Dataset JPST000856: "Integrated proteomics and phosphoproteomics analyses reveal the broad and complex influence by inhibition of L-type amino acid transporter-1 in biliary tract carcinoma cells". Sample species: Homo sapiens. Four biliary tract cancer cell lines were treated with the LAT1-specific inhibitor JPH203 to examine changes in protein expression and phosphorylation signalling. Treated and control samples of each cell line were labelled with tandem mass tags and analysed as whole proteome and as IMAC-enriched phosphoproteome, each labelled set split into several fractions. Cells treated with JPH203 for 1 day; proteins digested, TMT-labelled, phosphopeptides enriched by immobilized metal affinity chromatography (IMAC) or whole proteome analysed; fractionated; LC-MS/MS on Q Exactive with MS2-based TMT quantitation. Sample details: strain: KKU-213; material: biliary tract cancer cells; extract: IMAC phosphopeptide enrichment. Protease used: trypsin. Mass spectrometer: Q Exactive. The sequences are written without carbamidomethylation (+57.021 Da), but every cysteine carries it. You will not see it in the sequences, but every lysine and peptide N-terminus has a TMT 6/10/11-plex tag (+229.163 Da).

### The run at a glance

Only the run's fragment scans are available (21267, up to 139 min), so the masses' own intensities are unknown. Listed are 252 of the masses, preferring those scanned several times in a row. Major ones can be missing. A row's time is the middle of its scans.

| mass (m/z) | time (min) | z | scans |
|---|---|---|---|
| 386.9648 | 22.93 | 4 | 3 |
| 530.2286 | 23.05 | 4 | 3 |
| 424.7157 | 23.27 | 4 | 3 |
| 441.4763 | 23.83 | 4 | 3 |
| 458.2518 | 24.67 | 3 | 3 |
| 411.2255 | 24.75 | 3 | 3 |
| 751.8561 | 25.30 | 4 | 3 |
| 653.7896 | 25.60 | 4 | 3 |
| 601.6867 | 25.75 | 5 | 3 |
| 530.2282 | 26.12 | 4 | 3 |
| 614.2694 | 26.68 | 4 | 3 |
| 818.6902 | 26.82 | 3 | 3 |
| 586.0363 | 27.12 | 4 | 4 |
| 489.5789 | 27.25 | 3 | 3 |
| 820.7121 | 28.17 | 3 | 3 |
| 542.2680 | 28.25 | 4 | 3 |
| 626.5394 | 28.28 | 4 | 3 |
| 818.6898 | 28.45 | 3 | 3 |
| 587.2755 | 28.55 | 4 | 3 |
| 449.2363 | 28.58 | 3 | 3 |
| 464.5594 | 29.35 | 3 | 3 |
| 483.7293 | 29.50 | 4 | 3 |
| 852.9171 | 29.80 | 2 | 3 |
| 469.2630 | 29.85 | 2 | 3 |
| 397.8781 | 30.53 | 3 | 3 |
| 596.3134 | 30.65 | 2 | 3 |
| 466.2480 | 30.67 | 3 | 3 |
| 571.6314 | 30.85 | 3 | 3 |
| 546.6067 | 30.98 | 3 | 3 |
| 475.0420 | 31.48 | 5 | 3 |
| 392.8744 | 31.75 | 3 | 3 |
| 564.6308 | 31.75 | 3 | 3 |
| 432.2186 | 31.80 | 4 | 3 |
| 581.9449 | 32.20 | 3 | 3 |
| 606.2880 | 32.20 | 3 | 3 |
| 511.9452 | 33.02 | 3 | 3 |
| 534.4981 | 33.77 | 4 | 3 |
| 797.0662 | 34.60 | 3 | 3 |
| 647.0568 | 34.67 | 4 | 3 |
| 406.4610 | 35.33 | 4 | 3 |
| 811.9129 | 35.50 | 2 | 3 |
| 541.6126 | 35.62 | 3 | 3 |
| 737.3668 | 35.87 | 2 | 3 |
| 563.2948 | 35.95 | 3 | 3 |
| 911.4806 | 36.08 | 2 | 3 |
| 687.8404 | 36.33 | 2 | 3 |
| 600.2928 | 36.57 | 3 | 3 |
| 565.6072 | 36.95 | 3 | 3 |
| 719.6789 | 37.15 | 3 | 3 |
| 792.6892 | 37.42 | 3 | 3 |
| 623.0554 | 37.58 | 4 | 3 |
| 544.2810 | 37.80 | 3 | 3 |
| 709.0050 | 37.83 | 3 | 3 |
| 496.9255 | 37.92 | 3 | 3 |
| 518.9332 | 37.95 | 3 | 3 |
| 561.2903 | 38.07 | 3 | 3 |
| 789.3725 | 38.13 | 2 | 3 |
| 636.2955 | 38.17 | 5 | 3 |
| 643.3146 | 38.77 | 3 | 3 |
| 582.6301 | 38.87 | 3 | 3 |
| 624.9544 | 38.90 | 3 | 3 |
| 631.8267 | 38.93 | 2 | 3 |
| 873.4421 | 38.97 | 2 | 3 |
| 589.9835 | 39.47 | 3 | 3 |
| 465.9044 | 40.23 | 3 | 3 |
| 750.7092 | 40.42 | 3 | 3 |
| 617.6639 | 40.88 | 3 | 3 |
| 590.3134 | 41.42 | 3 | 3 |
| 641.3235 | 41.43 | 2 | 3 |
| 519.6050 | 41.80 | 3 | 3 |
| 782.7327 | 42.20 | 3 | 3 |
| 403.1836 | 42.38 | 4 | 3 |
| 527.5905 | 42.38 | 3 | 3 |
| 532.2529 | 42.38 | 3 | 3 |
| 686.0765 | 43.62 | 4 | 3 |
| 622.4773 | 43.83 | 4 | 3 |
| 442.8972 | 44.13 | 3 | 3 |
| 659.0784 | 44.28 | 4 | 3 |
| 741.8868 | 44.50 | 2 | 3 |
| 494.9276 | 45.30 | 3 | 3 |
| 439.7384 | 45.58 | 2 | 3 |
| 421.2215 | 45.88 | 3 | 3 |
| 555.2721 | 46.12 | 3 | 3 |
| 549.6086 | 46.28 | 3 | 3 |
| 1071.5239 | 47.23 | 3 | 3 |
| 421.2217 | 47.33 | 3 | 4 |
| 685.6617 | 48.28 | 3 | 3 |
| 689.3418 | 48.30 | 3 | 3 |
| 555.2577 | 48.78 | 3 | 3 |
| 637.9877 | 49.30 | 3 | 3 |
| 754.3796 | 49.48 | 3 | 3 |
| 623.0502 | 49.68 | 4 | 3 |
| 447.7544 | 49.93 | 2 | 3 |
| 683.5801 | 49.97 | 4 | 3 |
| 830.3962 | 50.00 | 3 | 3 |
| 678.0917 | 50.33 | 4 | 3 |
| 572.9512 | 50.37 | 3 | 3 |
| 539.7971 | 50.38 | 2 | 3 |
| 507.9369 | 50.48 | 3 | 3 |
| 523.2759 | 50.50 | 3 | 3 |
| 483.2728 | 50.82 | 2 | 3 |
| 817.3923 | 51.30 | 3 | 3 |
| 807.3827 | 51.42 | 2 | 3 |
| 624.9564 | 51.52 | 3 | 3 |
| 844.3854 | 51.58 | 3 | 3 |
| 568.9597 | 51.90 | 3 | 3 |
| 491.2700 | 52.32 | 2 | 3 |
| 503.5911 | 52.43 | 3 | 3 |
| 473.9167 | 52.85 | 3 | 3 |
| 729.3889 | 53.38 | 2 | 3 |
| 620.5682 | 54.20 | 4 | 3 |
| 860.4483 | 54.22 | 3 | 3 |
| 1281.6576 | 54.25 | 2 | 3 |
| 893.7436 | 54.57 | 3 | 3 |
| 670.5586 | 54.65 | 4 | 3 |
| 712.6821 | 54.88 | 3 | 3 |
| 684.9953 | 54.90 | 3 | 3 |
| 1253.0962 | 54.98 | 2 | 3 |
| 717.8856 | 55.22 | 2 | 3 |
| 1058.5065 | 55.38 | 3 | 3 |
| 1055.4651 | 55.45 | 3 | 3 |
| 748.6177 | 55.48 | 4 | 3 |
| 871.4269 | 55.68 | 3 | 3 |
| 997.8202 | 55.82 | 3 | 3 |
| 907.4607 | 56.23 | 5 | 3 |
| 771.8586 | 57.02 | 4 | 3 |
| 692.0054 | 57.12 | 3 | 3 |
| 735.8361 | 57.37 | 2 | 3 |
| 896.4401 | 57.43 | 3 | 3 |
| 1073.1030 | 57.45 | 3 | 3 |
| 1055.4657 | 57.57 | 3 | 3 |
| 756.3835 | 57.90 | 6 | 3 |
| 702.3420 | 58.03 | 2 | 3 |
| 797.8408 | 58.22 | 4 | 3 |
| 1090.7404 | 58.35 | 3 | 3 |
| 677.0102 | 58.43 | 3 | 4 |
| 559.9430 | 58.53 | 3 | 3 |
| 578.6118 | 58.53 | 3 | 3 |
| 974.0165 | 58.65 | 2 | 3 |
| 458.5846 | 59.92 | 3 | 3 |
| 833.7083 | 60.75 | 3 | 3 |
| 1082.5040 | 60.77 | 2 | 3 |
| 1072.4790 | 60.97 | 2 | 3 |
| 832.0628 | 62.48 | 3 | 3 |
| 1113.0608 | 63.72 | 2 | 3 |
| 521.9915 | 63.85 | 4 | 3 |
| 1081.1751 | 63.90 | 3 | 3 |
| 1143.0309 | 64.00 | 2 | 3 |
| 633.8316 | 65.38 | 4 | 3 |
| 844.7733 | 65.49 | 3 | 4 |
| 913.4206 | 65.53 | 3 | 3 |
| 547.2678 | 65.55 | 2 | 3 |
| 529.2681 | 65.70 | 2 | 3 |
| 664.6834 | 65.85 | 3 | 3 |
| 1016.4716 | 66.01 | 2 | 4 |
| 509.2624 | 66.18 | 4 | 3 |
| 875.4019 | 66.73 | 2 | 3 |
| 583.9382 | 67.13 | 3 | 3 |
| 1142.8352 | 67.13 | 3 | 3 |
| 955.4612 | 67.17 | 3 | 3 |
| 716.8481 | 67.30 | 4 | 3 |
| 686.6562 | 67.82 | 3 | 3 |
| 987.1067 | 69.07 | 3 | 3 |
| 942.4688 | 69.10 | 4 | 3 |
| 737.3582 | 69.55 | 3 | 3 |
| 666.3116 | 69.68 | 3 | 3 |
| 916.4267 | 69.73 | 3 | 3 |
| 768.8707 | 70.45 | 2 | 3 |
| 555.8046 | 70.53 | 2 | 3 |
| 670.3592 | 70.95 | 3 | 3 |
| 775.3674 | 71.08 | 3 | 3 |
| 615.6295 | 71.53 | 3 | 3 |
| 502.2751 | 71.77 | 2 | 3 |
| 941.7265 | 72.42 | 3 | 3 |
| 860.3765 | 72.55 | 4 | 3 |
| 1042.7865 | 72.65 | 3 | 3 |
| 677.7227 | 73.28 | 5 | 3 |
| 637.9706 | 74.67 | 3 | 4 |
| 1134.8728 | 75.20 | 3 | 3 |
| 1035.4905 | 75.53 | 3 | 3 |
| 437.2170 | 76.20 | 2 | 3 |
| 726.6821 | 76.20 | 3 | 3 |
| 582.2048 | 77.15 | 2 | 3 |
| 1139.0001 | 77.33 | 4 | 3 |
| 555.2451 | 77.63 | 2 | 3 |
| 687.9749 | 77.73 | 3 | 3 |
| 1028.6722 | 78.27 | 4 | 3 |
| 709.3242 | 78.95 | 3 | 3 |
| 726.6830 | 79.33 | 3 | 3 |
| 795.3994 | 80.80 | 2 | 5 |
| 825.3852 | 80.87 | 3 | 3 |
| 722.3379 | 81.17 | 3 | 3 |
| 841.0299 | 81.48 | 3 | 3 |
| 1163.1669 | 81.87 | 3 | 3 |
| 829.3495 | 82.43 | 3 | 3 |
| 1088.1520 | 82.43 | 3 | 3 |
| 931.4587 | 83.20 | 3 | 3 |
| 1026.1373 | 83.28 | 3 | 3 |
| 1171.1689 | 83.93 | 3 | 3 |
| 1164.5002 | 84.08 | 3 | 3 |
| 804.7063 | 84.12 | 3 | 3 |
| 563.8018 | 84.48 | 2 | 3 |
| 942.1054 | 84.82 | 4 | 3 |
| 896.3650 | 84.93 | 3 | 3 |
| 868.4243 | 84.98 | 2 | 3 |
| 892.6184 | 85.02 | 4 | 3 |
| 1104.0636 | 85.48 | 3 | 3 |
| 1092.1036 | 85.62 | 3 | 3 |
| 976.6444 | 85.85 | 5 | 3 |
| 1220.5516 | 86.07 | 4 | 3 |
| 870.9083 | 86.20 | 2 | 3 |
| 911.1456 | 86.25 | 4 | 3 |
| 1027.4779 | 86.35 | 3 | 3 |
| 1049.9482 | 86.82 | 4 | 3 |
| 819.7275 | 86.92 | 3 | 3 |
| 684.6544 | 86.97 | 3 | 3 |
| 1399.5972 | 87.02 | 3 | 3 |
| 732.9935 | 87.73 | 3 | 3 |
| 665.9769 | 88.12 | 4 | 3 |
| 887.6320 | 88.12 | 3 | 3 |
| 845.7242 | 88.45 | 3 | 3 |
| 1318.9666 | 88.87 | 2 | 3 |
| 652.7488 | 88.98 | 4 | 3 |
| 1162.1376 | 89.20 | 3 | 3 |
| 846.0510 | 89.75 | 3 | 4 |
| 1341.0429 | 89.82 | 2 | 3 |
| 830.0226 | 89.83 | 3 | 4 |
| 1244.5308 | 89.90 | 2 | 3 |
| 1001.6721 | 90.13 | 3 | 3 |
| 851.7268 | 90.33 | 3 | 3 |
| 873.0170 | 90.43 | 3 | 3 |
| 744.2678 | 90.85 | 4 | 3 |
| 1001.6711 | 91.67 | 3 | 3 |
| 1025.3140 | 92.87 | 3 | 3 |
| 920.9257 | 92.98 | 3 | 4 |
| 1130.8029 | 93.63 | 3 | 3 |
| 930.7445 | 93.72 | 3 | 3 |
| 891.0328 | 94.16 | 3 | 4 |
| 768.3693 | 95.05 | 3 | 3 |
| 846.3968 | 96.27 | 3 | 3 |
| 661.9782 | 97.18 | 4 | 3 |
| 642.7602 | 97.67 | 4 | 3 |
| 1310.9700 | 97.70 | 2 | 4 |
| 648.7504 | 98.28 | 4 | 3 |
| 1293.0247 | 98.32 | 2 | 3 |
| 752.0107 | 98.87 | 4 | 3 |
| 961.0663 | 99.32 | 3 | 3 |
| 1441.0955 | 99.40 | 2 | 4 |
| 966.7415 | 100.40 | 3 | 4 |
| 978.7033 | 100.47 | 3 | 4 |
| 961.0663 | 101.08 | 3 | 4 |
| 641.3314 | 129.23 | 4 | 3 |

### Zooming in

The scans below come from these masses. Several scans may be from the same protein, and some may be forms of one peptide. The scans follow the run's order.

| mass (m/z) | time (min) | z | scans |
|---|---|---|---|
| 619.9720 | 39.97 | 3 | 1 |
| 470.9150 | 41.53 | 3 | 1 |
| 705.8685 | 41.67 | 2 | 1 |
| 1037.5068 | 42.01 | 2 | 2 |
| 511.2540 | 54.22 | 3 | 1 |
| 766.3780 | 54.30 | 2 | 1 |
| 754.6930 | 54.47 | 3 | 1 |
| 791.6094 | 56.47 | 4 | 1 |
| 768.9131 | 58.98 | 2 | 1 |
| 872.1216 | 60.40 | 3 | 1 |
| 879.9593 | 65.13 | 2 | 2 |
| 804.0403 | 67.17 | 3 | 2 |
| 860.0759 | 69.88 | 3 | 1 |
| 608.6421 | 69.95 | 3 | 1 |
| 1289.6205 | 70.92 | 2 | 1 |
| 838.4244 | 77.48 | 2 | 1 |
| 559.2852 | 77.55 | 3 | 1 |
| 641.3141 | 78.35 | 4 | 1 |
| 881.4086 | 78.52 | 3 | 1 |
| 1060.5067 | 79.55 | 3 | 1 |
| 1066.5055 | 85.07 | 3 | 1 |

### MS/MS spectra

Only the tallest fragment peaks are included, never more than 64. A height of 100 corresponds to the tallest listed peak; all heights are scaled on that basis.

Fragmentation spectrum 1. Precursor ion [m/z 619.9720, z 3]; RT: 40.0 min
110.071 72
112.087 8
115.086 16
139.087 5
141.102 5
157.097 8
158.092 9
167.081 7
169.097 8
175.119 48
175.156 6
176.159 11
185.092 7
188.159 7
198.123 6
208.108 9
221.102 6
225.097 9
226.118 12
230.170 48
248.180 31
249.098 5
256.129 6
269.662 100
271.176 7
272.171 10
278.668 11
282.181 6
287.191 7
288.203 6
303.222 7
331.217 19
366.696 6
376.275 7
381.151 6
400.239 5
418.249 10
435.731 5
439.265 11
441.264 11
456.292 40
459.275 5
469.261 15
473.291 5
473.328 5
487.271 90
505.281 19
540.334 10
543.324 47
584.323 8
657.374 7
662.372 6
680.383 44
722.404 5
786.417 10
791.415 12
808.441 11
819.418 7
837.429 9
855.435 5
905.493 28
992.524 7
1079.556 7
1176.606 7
Marked peaks:
  110.071 imm H
  112.087 imm R-NH3
  141.102 int. PA-CO
  157.097 int. PS-CO
  158.092 y1-NH3
  167.081 int. PS-H2O
  169.097 int. PA
  175.119 y1
  185.092 int. PS
  198.123 int. PQ-CO
  225.097 int. HS
  226.118 int. PQ
  230.170 cleaved tag
  256.129 int. SPA
  271.176 y2-NH3
  282.181 int. PAL
  288.203 y2
  303.222 a1
  331.217 b1
  400.239 b2-H2O
  418.249 b2
  439.265 y4-NH3
  456.292 y4
  487.271 b3-H3PO4
  543.324 y5
  584.323 b4-H3PO4
  662.372 y6-H2O
  680.383 y6
  791.415 y7-NH3
  808.441 y7
  855.435 b7-H3PO4
  905.493 y8
  992.524 y9
  1079.556 y10
  1176.606 y11
Proposed peptides: {"TSS(ph)PPSSPQHSPALR": "likely, 70%", "TSSPPSS(ph)PQHSPALR": "unlikely, 20%", "TSSPPS(ph)SPQHSPALR": "unlikely, 10%"}
The doubt is over which residue is modified.
From: PR domain zinc finger protein 2 (PRDM2, Q13029)

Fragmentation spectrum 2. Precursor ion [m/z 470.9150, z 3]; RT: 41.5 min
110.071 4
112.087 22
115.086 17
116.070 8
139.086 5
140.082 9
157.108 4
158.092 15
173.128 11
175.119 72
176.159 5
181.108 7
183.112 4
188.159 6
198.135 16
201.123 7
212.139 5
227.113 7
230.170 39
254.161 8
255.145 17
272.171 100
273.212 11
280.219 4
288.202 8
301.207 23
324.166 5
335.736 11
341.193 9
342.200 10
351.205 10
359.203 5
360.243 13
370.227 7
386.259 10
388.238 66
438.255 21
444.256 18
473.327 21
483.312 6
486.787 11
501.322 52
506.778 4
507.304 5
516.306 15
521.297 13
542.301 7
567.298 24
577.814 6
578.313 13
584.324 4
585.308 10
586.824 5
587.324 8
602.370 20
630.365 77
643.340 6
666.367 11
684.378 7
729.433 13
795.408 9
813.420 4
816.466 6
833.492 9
Marked peaks:
  112.087 imm R-NH3
  157.108 y1-H2O
  158.092 y1-NH3
  173.128 int. SL-CO
  175.119 y1
  183.112 int. SL-H2O
  201.123 int. SL
  230.170 cleaved tag
  254.161 y2-H2O
  255.145 y2-NH3
  272.171 y2
  273.212 a1
  301.207 b1
  341.193 y3-H3PO4
  342.200 y6-H3PO4^2
  360.243 a2
  370.227 b2-H2O
  388.238 b2
  438.255 p-H3PO4^3
  473.327 a3
  483.312 b3-H2O
  486.787 b7^2
  501.322 b3
  506.778 y9-H3PO4^2
  521.297 b8-H3PO4^2
  584.324 y5-H3PO4
  602.370 a4
  630.365 b4
  729.433 b5
  816.466 b6
Proposed peptides: {"ASLEVSRS(ph)PR": "confident, 98%"}
From: Dolichol-phosphate mannosyltransferase subunit 1 (DPM1, O60762)

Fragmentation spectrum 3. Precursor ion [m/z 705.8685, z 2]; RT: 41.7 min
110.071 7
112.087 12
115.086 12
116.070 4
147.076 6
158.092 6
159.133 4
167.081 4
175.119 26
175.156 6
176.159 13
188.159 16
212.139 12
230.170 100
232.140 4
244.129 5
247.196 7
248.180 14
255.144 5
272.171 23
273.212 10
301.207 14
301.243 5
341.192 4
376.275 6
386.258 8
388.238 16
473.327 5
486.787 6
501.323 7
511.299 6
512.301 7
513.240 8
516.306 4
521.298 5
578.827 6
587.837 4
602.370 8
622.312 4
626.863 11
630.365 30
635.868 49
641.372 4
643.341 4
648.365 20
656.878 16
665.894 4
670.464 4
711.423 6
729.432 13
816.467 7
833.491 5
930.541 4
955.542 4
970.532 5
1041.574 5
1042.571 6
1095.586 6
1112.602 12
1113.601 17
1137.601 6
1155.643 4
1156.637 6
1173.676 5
Same neutral mass as scan 2, at another charge and at about the same time. The peaks in common include that scan's b2, b3, b4, b5, b6, b7^2, y1 and y2.
Marked peaks:
  112.087 imm R-NH3
  158.092 y1-NH3
  175.119 y1
  230.170 cleaved tag
  255.144 y2-NH3
  272.171 y2
  273.212 a1
  301.207 b1
  341.192 y3-H3PO4
  388.238 b2
  473.327 a3
  486.787 b7^2
  501.323 b3
  521.298 b8-H3PO4^2
  602.370 a4
  630.365 b4
  656.878 p-H3PO4^2
  711.423 b5-H2O
  729.432 b5
  816.467 b6
  955.542 b7-NH3
Proposed peptides: {"ASLEVSRS(ph)PR": "confident, 99%"}
From: Dolichol-phosphate mannosyltransferase subunit 1 (DPM1, O60762)

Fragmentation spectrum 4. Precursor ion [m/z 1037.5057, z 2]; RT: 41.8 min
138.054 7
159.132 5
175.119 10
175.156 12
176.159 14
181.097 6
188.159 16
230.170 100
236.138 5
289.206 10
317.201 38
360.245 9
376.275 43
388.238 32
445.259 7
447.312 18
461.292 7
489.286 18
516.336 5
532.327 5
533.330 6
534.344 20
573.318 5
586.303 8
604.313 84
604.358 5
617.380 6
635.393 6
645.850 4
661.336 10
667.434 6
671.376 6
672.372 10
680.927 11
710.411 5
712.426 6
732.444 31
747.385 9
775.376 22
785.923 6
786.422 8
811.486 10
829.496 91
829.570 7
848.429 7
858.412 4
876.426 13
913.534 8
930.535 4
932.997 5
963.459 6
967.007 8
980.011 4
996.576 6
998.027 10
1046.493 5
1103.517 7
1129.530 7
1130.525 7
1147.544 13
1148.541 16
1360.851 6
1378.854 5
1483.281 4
Marked peaks:
  230.170 cleaved tag
  289.206 a1
  317.201 b1
  360.245 a2
  376.275 y1
  388.238 b2
  447.312 y2
  461.292 a3
  489.286 b3
  516.336 y3-H2O
  534.344 y3
  586.303 b4-H2O
  604.313 b4
  617.380 y4-H2O
  635.393 y4
  661.336 b5
  732.444 y5
  747.385 a6
  775.376 b6
  811.486 y6-H2O
  829.496 y6
  848.429 a7
  858.412 b7-H2O
  876.426 b7
  930.535 y7
  963.459 b8
  1046.493 b9-H3PO4
  1147.544 b10-H3PO4
  1148.541 b10-H3PO4 isotope
Proposed peptides: {"SATDGNTST(ph)TPPTSAK": "likely, 70%", "SATDGNTSTT(ph)PPTSAK": "unlikely, 20%", "SATDGNTS(ph)TTPPTSAK": "unlikely, 10%"}
The doubt is over which residue is modified.
From: Cullin-4B (CUL4B, Q13620)

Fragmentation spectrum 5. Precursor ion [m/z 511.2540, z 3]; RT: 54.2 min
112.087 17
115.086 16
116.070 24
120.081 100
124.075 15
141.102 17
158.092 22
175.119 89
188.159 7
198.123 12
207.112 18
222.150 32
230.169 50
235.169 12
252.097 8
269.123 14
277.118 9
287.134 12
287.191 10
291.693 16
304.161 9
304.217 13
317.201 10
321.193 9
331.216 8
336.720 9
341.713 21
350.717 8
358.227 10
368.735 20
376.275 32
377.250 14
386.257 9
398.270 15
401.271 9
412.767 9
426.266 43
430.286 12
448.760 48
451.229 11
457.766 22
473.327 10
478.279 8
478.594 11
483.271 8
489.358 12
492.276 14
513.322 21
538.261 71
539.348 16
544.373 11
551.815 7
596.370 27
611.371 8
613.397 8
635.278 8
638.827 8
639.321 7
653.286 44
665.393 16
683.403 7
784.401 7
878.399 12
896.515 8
Marked peaks:
  112.087 imm R-NH3
  120.081 imm F
  158.092 y1-NH3
  175.119 y1
  222.150 b2^2
  230.169 cleaved tag
  277.118 int. FE
  287.134 y2-NH3
  287.191 b1
  304.161 y2
  341.713 b5-H3PO4^2
  426.266 b2-NH3
  448.760 b7-H3PO4^2
  451.229 y3
  478.594 p-H3PO4^3
  492.276 b8-H3PO4^2
  538.261 y4
  539.348 b3-NH3
  596.370 b4-NH3
  613.397 b4
  635.278 y5-H2O
  653.286 y5
  878.399 y8-H3PO4
  896.515 b7-H3PO4
Proposed peptides: {"GRLGS(ph)VDSFER": "confident, 99%"}
From: TBC1 domain family member 4 (TBC1D4, O60343)

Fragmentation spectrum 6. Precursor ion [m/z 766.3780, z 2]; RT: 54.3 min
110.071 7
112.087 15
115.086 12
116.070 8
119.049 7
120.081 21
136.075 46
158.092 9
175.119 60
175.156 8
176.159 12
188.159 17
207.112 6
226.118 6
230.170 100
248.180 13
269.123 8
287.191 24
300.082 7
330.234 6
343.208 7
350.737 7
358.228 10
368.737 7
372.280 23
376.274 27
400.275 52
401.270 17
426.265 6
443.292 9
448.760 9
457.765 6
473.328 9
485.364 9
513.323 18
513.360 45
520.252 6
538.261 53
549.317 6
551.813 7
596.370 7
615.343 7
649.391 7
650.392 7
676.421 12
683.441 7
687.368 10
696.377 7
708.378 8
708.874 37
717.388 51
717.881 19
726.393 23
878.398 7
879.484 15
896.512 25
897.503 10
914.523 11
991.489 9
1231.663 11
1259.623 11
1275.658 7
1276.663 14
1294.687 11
The same neutral mass as scan 5, in a different charge state and at about the same time. Recurring here: scan 5's b1, y1 and y4.
Marked peaks:
  112.087 imm R-NH3
  120.081 imm F
  158.092 y1-NH3
  175.119 y1
  230.170 cleaved tag
  287.191 b1
  426.265 b2-NH3
  443.292 b2
  448.760 b7-H3PO4^2
  520.252 y4-H2O
  538.261 y4
  596.370 b4-NH3
  717.388 p-H3PO4^2
  878.398 y8-H3PO4
  896.512 b7-H3PO4
  991.489 y9-H3PO4
Proposed peptides: {"GRLGS(ph)VDSFER": "likely, 80%", "GRLGSVDS(ph)FER": "unlikely, 20%"}
The doubt is over which residue is modified.
From: TBC1 domain family member 4 (TBC1D4, O60343)

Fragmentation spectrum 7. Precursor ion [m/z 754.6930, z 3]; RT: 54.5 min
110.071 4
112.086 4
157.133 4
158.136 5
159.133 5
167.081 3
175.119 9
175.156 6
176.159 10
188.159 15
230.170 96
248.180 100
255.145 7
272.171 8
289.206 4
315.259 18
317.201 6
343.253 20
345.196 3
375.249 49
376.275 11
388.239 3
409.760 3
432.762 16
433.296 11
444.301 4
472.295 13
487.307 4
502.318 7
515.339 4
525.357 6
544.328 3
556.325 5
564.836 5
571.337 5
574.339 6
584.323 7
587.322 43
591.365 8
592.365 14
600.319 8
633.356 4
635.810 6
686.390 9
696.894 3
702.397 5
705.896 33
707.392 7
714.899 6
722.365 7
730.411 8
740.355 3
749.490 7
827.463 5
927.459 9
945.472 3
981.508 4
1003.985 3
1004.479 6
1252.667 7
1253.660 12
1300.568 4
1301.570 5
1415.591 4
Marked peaks: no ion series assigned
Proposed peptides: no confident match

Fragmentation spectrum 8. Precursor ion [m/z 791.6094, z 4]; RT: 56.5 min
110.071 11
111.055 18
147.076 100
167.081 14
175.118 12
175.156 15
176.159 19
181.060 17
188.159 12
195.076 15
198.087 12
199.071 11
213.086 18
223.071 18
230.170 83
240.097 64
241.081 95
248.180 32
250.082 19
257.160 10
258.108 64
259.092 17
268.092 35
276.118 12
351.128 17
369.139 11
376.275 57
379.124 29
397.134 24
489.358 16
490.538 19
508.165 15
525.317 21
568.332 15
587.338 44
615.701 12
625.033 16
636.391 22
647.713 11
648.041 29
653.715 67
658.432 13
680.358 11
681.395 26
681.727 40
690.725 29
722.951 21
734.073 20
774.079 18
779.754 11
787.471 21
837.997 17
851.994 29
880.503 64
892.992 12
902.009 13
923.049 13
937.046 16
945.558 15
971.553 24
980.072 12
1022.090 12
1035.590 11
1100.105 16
Marked peaks: no ion series assigned
Proposed peptides: no confident match

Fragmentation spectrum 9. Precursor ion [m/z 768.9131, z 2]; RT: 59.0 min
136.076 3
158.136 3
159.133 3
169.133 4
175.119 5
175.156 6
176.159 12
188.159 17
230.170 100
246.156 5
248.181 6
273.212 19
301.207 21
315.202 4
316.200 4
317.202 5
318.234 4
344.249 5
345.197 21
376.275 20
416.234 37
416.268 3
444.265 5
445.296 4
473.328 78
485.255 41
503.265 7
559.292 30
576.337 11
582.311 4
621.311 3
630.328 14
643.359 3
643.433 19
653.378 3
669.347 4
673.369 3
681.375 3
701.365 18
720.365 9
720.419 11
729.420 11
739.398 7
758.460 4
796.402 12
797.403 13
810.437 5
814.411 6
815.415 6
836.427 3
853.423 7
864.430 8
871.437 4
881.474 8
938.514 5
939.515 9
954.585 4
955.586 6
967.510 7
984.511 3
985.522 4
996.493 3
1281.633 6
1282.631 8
Marked peaks:
  230.170 cleaved tag
  273.212 a1
  301.207 b1
  376.275 y1
  416.234 b2
  473.328 y2
  485.255 b3-H3PO4
  582.311 b4-H3PO4
  643.433 y4
  681.375 b5-H3PO4
Proposed peptides: {"ADS(ph)PVNGLPK via the M+1 peak": "probable, 90%"}

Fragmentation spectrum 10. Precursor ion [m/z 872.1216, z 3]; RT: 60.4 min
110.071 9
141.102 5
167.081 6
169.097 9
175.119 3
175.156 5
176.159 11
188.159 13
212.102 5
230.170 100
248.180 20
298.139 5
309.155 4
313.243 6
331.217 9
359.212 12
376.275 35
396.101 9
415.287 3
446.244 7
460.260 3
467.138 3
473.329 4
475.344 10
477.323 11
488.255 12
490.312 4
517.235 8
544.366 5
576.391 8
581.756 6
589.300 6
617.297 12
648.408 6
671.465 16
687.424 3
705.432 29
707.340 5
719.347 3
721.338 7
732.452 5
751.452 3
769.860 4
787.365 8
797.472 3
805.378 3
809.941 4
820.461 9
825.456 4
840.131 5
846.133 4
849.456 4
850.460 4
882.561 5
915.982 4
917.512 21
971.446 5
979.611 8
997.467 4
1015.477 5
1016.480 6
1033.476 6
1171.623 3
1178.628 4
Marked peaks:
  230.170 cleaved tag
  331.217 a1
  359.212 b1
  376.275 y1
  460.260 a2
  477.323 y2
  488.255 b2
  576.391 y3
  589.300 a3
  617.297 b3
  687.424 y4-H2O
  705.432 y4
  787.365 b5-H3PO4
  1015.477 b7-H3PO4
  1016.480 b7-H3PO4 isotope
Proposed peptides: {"EEET(ph)SIDVAGKPNEVTK via the M+1 peak": "possible, 45%", "EEETS(ph)IDVAGKPNEVTK via the M+1 peak": "possible, 45%"}
The doubt is over which residue is modified.
From: Monocarboxylate transporter 1 (SLC16A1, P53985)

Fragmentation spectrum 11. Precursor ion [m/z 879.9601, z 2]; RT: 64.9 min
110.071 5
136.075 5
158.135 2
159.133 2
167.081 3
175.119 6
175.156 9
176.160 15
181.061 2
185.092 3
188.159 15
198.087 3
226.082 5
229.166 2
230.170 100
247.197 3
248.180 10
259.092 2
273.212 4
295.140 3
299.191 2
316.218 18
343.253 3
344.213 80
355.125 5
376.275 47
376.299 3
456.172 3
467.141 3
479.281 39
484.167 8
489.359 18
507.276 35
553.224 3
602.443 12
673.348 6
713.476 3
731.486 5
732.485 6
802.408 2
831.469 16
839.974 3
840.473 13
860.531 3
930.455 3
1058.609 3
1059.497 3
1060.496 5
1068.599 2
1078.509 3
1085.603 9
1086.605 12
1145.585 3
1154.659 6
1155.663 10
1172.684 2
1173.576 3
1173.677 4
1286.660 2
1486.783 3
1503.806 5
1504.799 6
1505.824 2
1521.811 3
Marked peaks:
  136.075 imm Y
  230.170 cleaved tag
  259.092 int. EE
  316.218 a1
  344.213 b1
  376.275 y1
  479.281 a2
  489.359 y2
  507.276 b2
  602.443 y3
  673.348 b4-H3PO4
  713.476 y4-H2O
  731.486 y4
  860.531 y5
  930.455 b6-H3PO4
  1059.497 b7-H3PO4
  1154.659 y8-H3PO4
Proposed peptides: {"NYPS(ph)QEELIK": "confident, 99%"}
From: Breast cancer type 1 susceptibility protein (BRCA1, P38398)

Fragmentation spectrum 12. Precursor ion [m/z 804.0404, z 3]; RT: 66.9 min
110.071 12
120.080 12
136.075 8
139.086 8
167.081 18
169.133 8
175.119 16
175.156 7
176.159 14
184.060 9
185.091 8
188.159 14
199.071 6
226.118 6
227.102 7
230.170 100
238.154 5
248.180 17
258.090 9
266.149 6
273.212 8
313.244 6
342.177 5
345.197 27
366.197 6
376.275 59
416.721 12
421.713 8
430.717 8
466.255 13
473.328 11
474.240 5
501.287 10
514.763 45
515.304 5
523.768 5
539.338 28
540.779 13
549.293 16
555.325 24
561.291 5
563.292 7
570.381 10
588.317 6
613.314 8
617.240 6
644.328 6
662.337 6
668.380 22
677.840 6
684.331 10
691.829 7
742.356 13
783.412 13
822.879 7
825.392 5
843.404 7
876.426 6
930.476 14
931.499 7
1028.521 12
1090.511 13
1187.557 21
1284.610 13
Marked peaks:
  120.080 imm F
  136.075 imm Y
  230.170 cleaved tag
  258.090 int. PC
  345.197 b1
  376.275 y1
  421.713 b5-H2O^2
  430.717 b5^2
  474.240 b2
  514.763 b7-H3PO4^2
  539.338 y2
  563.292 b8-H3PO4^2
  613.314 b3-NH3
  617.240 int. PPCFD
  668.380 y3
  691.829 b10-H3PO4^2
  742.356 b4-NH3
  783.412 y4
  822.879 b12-H3PO4^2
  843.404 b5-NH3
  930.476 y5
  1028.521 b7-H3PO4
  1090.511 y6
  1187.557 y7
  1284.610 y8
Proposed peptides: {"DERETVS(ph)PPCFDEYK": "confident, 98%"}
From: PR domain zinc finger protein 2 (PRDM2, Q13029)

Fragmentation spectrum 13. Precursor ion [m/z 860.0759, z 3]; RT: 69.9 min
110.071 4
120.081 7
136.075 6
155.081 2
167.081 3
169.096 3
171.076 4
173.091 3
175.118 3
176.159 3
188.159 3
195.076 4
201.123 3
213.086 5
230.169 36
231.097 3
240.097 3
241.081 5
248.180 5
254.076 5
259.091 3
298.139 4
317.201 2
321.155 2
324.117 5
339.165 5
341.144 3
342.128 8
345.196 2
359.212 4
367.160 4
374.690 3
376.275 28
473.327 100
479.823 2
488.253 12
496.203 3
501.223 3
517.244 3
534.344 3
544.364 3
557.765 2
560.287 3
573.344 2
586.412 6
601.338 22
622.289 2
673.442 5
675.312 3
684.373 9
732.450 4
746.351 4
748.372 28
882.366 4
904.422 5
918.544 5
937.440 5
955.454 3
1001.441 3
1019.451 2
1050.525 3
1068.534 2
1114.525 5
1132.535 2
Marked peaks:
  155.081 int. TA-H2O
  173.091 int. TA
  201.123 int. SI
  213.086 int. ET-H2O
  230.169 cleaved tag
  231.097 int. ET
  241.081 int. EE-H2O
  259.091 int. EE
  359.212 b1
  376.275 y1
  473.327 y2
  488.253 b2
  573.344 a3
  586.412 y3
  601.338 b3
  673.442 y4
  684.373 b4-CH4SO
  748.372 b4
  904.422 b6-H3PO4
  918.544 y7
  1019.451 b7-H3PO4
  1132.535 b8-H3PO4
Proposed peptides: {"EELM(ox)SS(ph)DLEETAGSTSIPK": "likely, 65%", "EELM(ox)S(ph)SDLEETAGSTSIPK": "unlikely, 35%"}
The doubt is over which residue is modified.
From: Nucleolar protein 56 (NOP56, O00567)

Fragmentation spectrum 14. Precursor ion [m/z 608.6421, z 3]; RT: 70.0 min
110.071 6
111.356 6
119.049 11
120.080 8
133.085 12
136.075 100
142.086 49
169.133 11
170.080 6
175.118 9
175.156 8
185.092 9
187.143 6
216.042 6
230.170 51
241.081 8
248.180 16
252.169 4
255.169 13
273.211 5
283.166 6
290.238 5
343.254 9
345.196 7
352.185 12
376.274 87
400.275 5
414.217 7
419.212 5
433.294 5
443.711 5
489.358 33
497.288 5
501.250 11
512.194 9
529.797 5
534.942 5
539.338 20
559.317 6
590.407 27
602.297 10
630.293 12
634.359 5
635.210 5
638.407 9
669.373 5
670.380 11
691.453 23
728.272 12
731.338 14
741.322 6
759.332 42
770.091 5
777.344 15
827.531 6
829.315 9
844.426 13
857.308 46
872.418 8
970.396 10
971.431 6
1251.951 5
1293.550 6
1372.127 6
Marked peaks:
  136.075 imm Y
  230.170 cleaved tag
  345.196 b1
  376.274 y1
  414.217 b2-H3PO4
  489.358 y2
  501.250 b3-H3PO4
  512.194 b2
  590.407 y3
  630.293 b4-H3PO4
  691.453 y4
  728.272 b4
  759.332 b5-H3PO4
  829.315 a5
  857.308 b5
  872.418 b6-H3PO4
  970.396 b6
Proposed peptides: {"DS(ph)SEELYTTIK": "probable, 95%", "DSS(ph)EELYTTIK": "unlikely, 5%"}
The doubt is over which residue is modified.
From: PR domain zinc finger protein 2 (PRDM2, Q13029)

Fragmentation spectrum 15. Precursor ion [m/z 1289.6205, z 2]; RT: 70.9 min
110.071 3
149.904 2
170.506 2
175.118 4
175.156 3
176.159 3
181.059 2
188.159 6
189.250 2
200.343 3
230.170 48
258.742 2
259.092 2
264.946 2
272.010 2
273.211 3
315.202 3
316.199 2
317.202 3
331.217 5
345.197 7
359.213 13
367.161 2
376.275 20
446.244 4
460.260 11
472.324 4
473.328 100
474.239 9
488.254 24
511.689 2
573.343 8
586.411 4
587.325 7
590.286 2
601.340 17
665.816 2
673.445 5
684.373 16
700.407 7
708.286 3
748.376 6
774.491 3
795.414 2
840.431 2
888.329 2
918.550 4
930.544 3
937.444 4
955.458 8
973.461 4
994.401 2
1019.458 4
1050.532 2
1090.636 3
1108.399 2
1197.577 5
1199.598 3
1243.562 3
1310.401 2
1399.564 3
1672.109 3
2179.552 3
Marked peaks:
  230.170 cleaved tag
  259.092 int. EE
  331.217 a1
  359.213 b1
  376.275 y1
  460.260 a2
  473.328 y2
  488.254 b2
  573.343 a3
  586.411 y3
  601.340 b3
  673.445 y4
  684.373 b4-CH4SO
  748.376 b4
  774.491 y5
  918.550 y7
  1019.458 b7-H3PO4
  1090.636 y9
Proposed peptides: {"EELM(ox)SS(ph)DLEETAGSTSIPK": "possible, 60%", "EELM(ox)S(ph)SDLEETAGSTSIPK": "possible, 40%"}
The doubt is over which residue is modified.
From: Nucleolar protein 56 (NOP56, O00567)

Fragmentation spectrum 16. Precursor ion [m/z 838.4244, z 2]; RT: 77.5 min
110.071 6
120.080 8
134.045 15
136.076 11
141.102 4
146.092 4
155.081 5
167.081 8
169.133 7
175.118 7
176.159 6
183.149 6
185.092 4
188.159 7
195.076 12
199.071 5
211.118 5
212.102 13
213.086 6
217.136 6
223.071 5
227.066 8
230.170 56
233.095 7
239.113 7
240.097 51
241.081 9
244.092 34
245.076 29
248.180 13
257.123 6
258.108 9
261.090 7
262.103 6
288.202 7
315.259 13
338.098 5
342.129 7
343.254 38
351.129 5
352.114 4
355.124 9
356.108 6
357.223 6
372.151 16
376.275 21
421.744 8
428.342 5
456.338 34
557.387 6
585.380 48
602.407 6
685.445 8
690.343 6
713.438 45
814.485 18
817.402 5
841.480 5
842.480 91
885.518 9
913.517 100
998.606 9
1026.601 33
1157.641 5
Marked peaks:
  134.045 y1
  230.170 cleaved tag
  233.095 int. ME-CO
  240.097 int. EQ-H2O
  244.092 y2-H2O
  245.076 y2-NH3
  257.123 int. QQ
  258.108 int. EQ
  261.090 int. ME
  262.103 y2
  315.259 a1
  343.254 b1
  372.151 y3-H2O
  428.342 a2
  456.338 b2
  557.387 a3
  585.380 b3
  685.445 a4
  713.438 b4
  814.485 a5
  842.480 b5
  885.518 a6
  913.517 b6
  998.606 a7
  1026.601 b7
  1157.641 b8
Proposed peptides: {"LLEQEALMEQQD": "confident, 99%"}
From: Formin-like protein 2 (FMNL2, Q96PY5)

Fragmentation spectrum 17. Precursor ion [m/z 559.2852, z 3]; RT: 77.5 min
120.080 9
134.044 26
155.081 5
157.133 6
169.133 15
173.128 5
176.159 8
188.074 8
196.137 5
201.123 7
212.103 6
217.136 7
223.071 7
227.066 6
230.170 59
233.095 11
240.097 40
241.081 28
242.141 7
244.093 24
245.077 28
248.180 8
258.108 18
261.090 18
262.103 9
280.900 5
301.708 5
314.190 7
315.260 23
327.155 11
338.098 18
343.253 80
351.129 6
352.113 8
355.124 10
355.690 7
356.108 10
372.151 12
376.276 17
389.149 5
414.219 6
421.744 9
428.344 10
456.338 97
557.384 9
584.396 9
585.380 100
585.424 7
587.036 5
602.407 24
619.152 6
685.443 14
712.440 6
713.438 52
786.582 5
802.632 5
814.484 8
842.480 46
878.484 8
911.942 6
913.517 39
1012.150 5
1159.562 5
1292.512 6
Same neutral mass as scan 16, at another charge and at about the same time. Shared peaks include that scan's b1, b2, b3, b4, b5, b6, y1 and y2.
Marked peaks:
  134.044 y1
  230.170 cleaved tag
  233.095 int. ME-CO
  240.097 int. EQ-H2O
  244.093 y2-H2O
  245.077 y2-NH3
  258.108 int. EQ
  261.090 int. ME
  262.103 y2
  315.260 a1
  343.253 b1
  372.151 y3-H2O
  389.149 int. MEQ
  428.344 a2
  456.338 b2
  557.384 a3
  585.380 b3
  685.443 a4
  713.438 b4
  814.484 a5
  842.480 b5
  913.517 b6
Proposed peptides: {"LLEQEALMEQQD": "confident, 99%"}
From: Formin-like protein 2 (FMNL2, Q96PY5)

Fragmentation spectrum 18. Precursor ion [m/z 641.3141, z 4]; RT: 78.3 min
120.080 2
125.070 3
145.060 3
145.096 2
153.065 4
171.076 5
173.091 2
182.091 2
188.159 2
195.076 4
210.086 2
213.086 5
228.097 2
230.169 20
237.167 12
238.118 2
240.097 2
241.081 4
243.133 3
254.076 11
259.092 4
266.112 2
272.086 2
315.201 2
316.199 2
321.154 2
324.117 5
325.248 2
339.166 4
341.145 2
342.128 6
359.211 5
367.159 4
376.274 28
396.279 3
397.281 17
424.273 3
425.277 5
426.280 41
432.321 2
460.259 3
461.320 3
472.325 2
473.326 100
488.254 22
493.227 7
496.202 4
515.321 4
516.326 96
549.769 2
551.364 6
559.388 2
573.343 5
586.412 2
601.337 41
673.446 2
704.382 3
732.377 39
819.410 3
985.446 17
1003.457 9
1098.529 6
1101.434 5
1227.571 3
Marked peaks:
  145.060 int. GS
  145.096 int. TA-CO
  173.091 int. TA
  230.169 cleaved tag
  237.167 y2^2
  241.081 int. EE-H2O
  243.133 int. EL
  259.092 int. EE
  359.211 b1
  376.274 y1
  460.259 a2
  473.326 y2
  488.254 b2
  573.343 a3
  586.412 y3
  601.337 b3
  673.446 y4
  704.382 a4
  732.377 b4
  819.410 b5
  1003.457 b7-H3PO4
  1101.434 b7
Proposed peptides: {"EELMSS(ph)DLEETAGSTSIPK": "likely, 80%", "EELMSSDLEETAGS(ph)TSIPK": "unlikely, 5%", "none of these": "unlikely, 15%"}
The doubt is over which residue is modified.
From: Nucleolar protein 56 (NOP56, O00567)

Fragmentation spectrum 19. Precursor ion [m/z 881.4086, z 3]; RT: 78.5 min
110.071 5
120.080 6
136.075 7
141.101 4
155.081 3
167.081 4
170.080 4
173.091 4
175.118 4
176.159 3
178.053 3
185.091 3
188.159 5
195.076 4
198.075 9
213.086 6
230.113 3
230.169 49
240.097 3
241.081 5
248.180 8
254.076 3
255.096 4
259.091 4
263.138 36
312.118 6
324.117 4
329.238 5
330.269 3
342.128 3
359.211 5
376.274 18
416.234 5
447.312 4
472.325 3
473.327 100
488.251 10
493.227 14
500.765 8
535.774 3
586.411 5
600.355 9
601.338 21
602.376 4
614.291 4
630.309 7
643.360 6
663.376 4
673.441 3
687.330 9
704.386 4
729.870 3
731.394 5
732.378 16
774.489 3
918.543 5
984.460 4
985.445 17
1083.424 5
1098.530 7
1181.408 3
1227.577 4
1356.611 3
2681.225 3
Marked peaks:
  230.113 int. TAG
  230.169 cleaved tag
  359.211 b1
  376.274 y1
  473.327 y2
  488.251 b2
  586.411 y3
  601.338 b3
  673.441 y4
  704.386 a4
  731.394 y12^2
  732.378 b4
  774.489 y5
  918.543 y7
  1083.424 b7-H3PO4
  1181.408 b7
Proposed peptides: {"EELMS(ph)S(ph)DLEETAGSTSIPK": "likely, 80%", "none of these": "unlikely, 20%"}
From: Nucleolar protein 56 (NOP56, O00567), if the peptide is right

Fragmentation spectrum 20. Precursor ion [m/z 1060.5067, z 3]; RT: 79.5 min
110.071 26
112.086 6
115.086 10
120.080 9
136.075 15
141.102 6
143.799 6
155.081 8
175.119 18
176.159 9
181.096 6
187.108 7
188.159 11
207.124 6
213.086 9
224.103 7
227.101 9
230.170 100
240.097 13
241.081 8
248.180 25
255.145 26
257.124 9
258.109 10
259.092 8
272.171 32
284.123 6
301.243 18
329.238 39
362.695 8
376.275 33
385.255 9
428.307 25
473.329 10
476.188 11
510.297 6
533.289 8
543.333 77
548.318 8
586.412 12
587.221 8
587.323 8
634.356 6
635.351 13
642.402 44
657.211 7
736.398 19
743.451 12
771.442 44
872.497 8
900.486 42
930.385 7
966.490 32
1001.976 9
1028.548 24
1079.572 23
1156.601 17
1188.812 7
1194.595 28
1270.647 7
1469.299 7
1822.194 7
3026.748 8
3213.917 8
Marked peaks:
  110.071 imm H
  112.086 imm R-NH3
  136.075 imm Y
  155.081 int. GP
  175.119 y1
  230.170 cleaved tag
  240.097 int. EQ-H2O
  241.081 int. EE-H2O
  255.145 y2-NH3
  257.124 int. QQ
  258.109 int. EQ
  259.092 int. EE
  272.171 y2
  301.243 a1
  329.238 b1
  385.255 y3
  428.307 b2
  543.333 b3
  548.318 y4
  635.351 y5
  642.402 b4
  736.398 y6
  743.451 a5
  771.442 b5
  872.497 a6
  900.486 b6
  966.490 y8
  1001.976 b16-H3PO4^2
  1028.548 b7
  1079.572 y9
  1156.601 b8
  1194.595 y10
Proposed peptides: {"VVDVEEQQLEES(ph)GPHDLTETSYLPR": "confident, 99%"}
From: Breast cancer type 1 susceptibility protein (BRCA1, P38398)

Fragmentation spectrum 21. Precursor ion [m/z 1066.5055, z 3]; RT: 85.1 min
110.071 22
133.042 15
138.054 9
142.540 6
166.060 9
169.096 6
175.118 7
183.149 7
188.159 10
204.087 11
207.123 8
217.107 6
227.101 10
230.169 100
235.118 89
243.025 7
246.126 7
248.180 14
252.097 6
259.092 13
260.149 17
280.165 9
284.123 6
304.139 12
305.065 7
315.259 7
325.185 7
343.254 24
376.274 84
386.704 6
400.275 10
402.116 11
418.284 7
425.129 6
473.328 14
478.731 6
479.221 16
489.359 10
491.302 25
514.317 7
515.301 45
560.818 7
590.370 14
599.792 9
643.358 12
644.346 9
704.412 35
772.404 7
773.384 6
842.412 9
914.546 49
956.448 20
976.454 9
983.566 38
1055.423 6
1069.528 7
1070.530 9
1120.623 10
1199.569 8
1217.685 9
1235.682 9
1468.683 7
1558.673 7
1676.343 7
Marked peaks:
  110.071 imm H
  133.042 imm C(cam)
  207.123 int. PH-CO
  230.169 cleaved tag
  235.118 int. PH
  259.092 int. EE
  305.065 int. HS(ph)
  315.259 a1
  325.185 int. PIN
  343.254 b1
  376.274 y1
  400.275 b2
  402.116 int. PHS(ph)
  491.302 y2
  514.317 b3
  560.818 y8-H3PO4^2
  590.370 y3
  643.358 b4
  704.412 y4
  772.404 b5
  914.546 y6
  956.448 b7-H3PO4
  983.566 y7-H3PO4
  1069.528 b8-H3PO4
  1070.530 b8-H3PO4 isotope
  1120.623 y8-H3PO4
  1217.685 y9-H3PO4
  1558.673 b12-H3PO4
Proposed peptides: {"IGNEES(ph)DLEEACILPHS(ph)PINVDK": "confident, 99%"}
From: E3 ubiquitin-protein ligase HERC2 (HERC2, O95714) (or a close relative)

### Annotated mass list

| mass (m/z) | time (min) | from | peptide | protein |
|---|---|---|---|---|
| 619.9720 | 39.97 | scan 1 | TSS(ph)PPSSPQHSPALR (site uncertain) | PRDM2 |
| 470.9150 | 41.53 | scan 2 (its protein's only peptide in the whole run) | ASLEVSRS(ph)PR | DPM1 (rests on one peptide) |
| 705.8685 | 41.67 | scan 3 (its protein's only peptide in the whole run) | ASLEVSRS(ph)PR | DPM1 (rests on one peptide) |
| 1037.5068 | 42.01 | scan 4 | SATDGNTST(ph)TPPTSAK (site uncertain) | CUL4B |
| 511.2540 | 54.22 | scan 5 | GRLGS(ph)VDSFER | TBC1D4 |
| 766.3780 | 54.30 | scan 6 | GRLGS(ph)VDSFER (site uncertain) | TBC1D4 |
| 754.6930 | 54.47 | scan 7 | not assigned | - |
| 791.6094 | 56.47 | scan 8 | not assigned | - |
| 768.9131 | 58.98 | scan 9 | ADS(ph)PVNGLPK via the M+1 peak | - |
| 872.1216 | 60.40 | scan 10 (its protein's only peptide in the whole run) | EEET(ph)SIDVAGKPNEVTK via the M+1 peak (site uncertain) | SLC16A1 (rests on one peptide) |
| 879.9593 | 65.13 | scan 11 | NYPS(ph)QEELIK | BRCA1 |
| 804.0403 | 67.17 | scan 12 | DERETVS(ph)PPCFDEYK | PRDM2 |
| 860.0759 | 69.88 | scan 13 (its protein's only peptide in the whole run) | EELM(ox)SS(ph)DLEETAGSTSIPK (site uncertain) | NOP56 (rests on one peptide) |
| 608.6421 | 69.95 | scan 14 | DS(ph)SEELYTTIK (site uncertain) | PRDM2 |
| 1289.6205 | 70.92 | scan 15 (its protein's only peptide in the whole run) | EELM(ox)SS(ph)DLEETAGSTSIPK (site uncertain) | NOP56 (rests on one peptide) |
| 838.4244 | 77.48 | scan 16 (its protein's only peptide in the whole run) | LLEQEALMEQQD | FMNL2 (rests on one peptide) |
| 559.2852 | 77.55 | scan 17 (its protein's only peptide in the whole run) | LLEQEALMEQQD | FMNL2 (rests on one peptide) |
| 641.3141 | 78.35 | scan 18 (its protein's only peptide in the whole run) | EELMSS(ph)DLEETAGSTSIPK (site uncertain) | NOP56 (rests on one peptide) |
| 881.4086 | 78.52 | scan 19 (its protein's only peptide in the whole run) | EELMS(ph)S(ph)DLEETAGSTSIPK (uncertain) | NOP56, if the peptide is right (rests on one peptide) |
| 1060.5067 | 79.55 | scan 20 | VVDVEEQQLEES(ph)GPHDLTETSYLPR | BRCA1 |
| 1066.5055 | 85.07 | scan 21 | IGNEES(ph)DLEEACILPHS(ph)PINVDK | HERC2 (or a close relative) |

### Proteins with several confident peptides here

- Scans 1, 12 and 14: 3 peptides of PR domain zinc finger protein 2 (PRDM2, Q13029). These scans cover residues 737-751, 790-804 and 1264-1274 of its 1718 residues.
- Scans 11 and 20: 2 peptides of Breast cancer type 1 susceptibility protein (BRCA1, P38398). These scans cover residues 1521-1555 of its 1863 residues.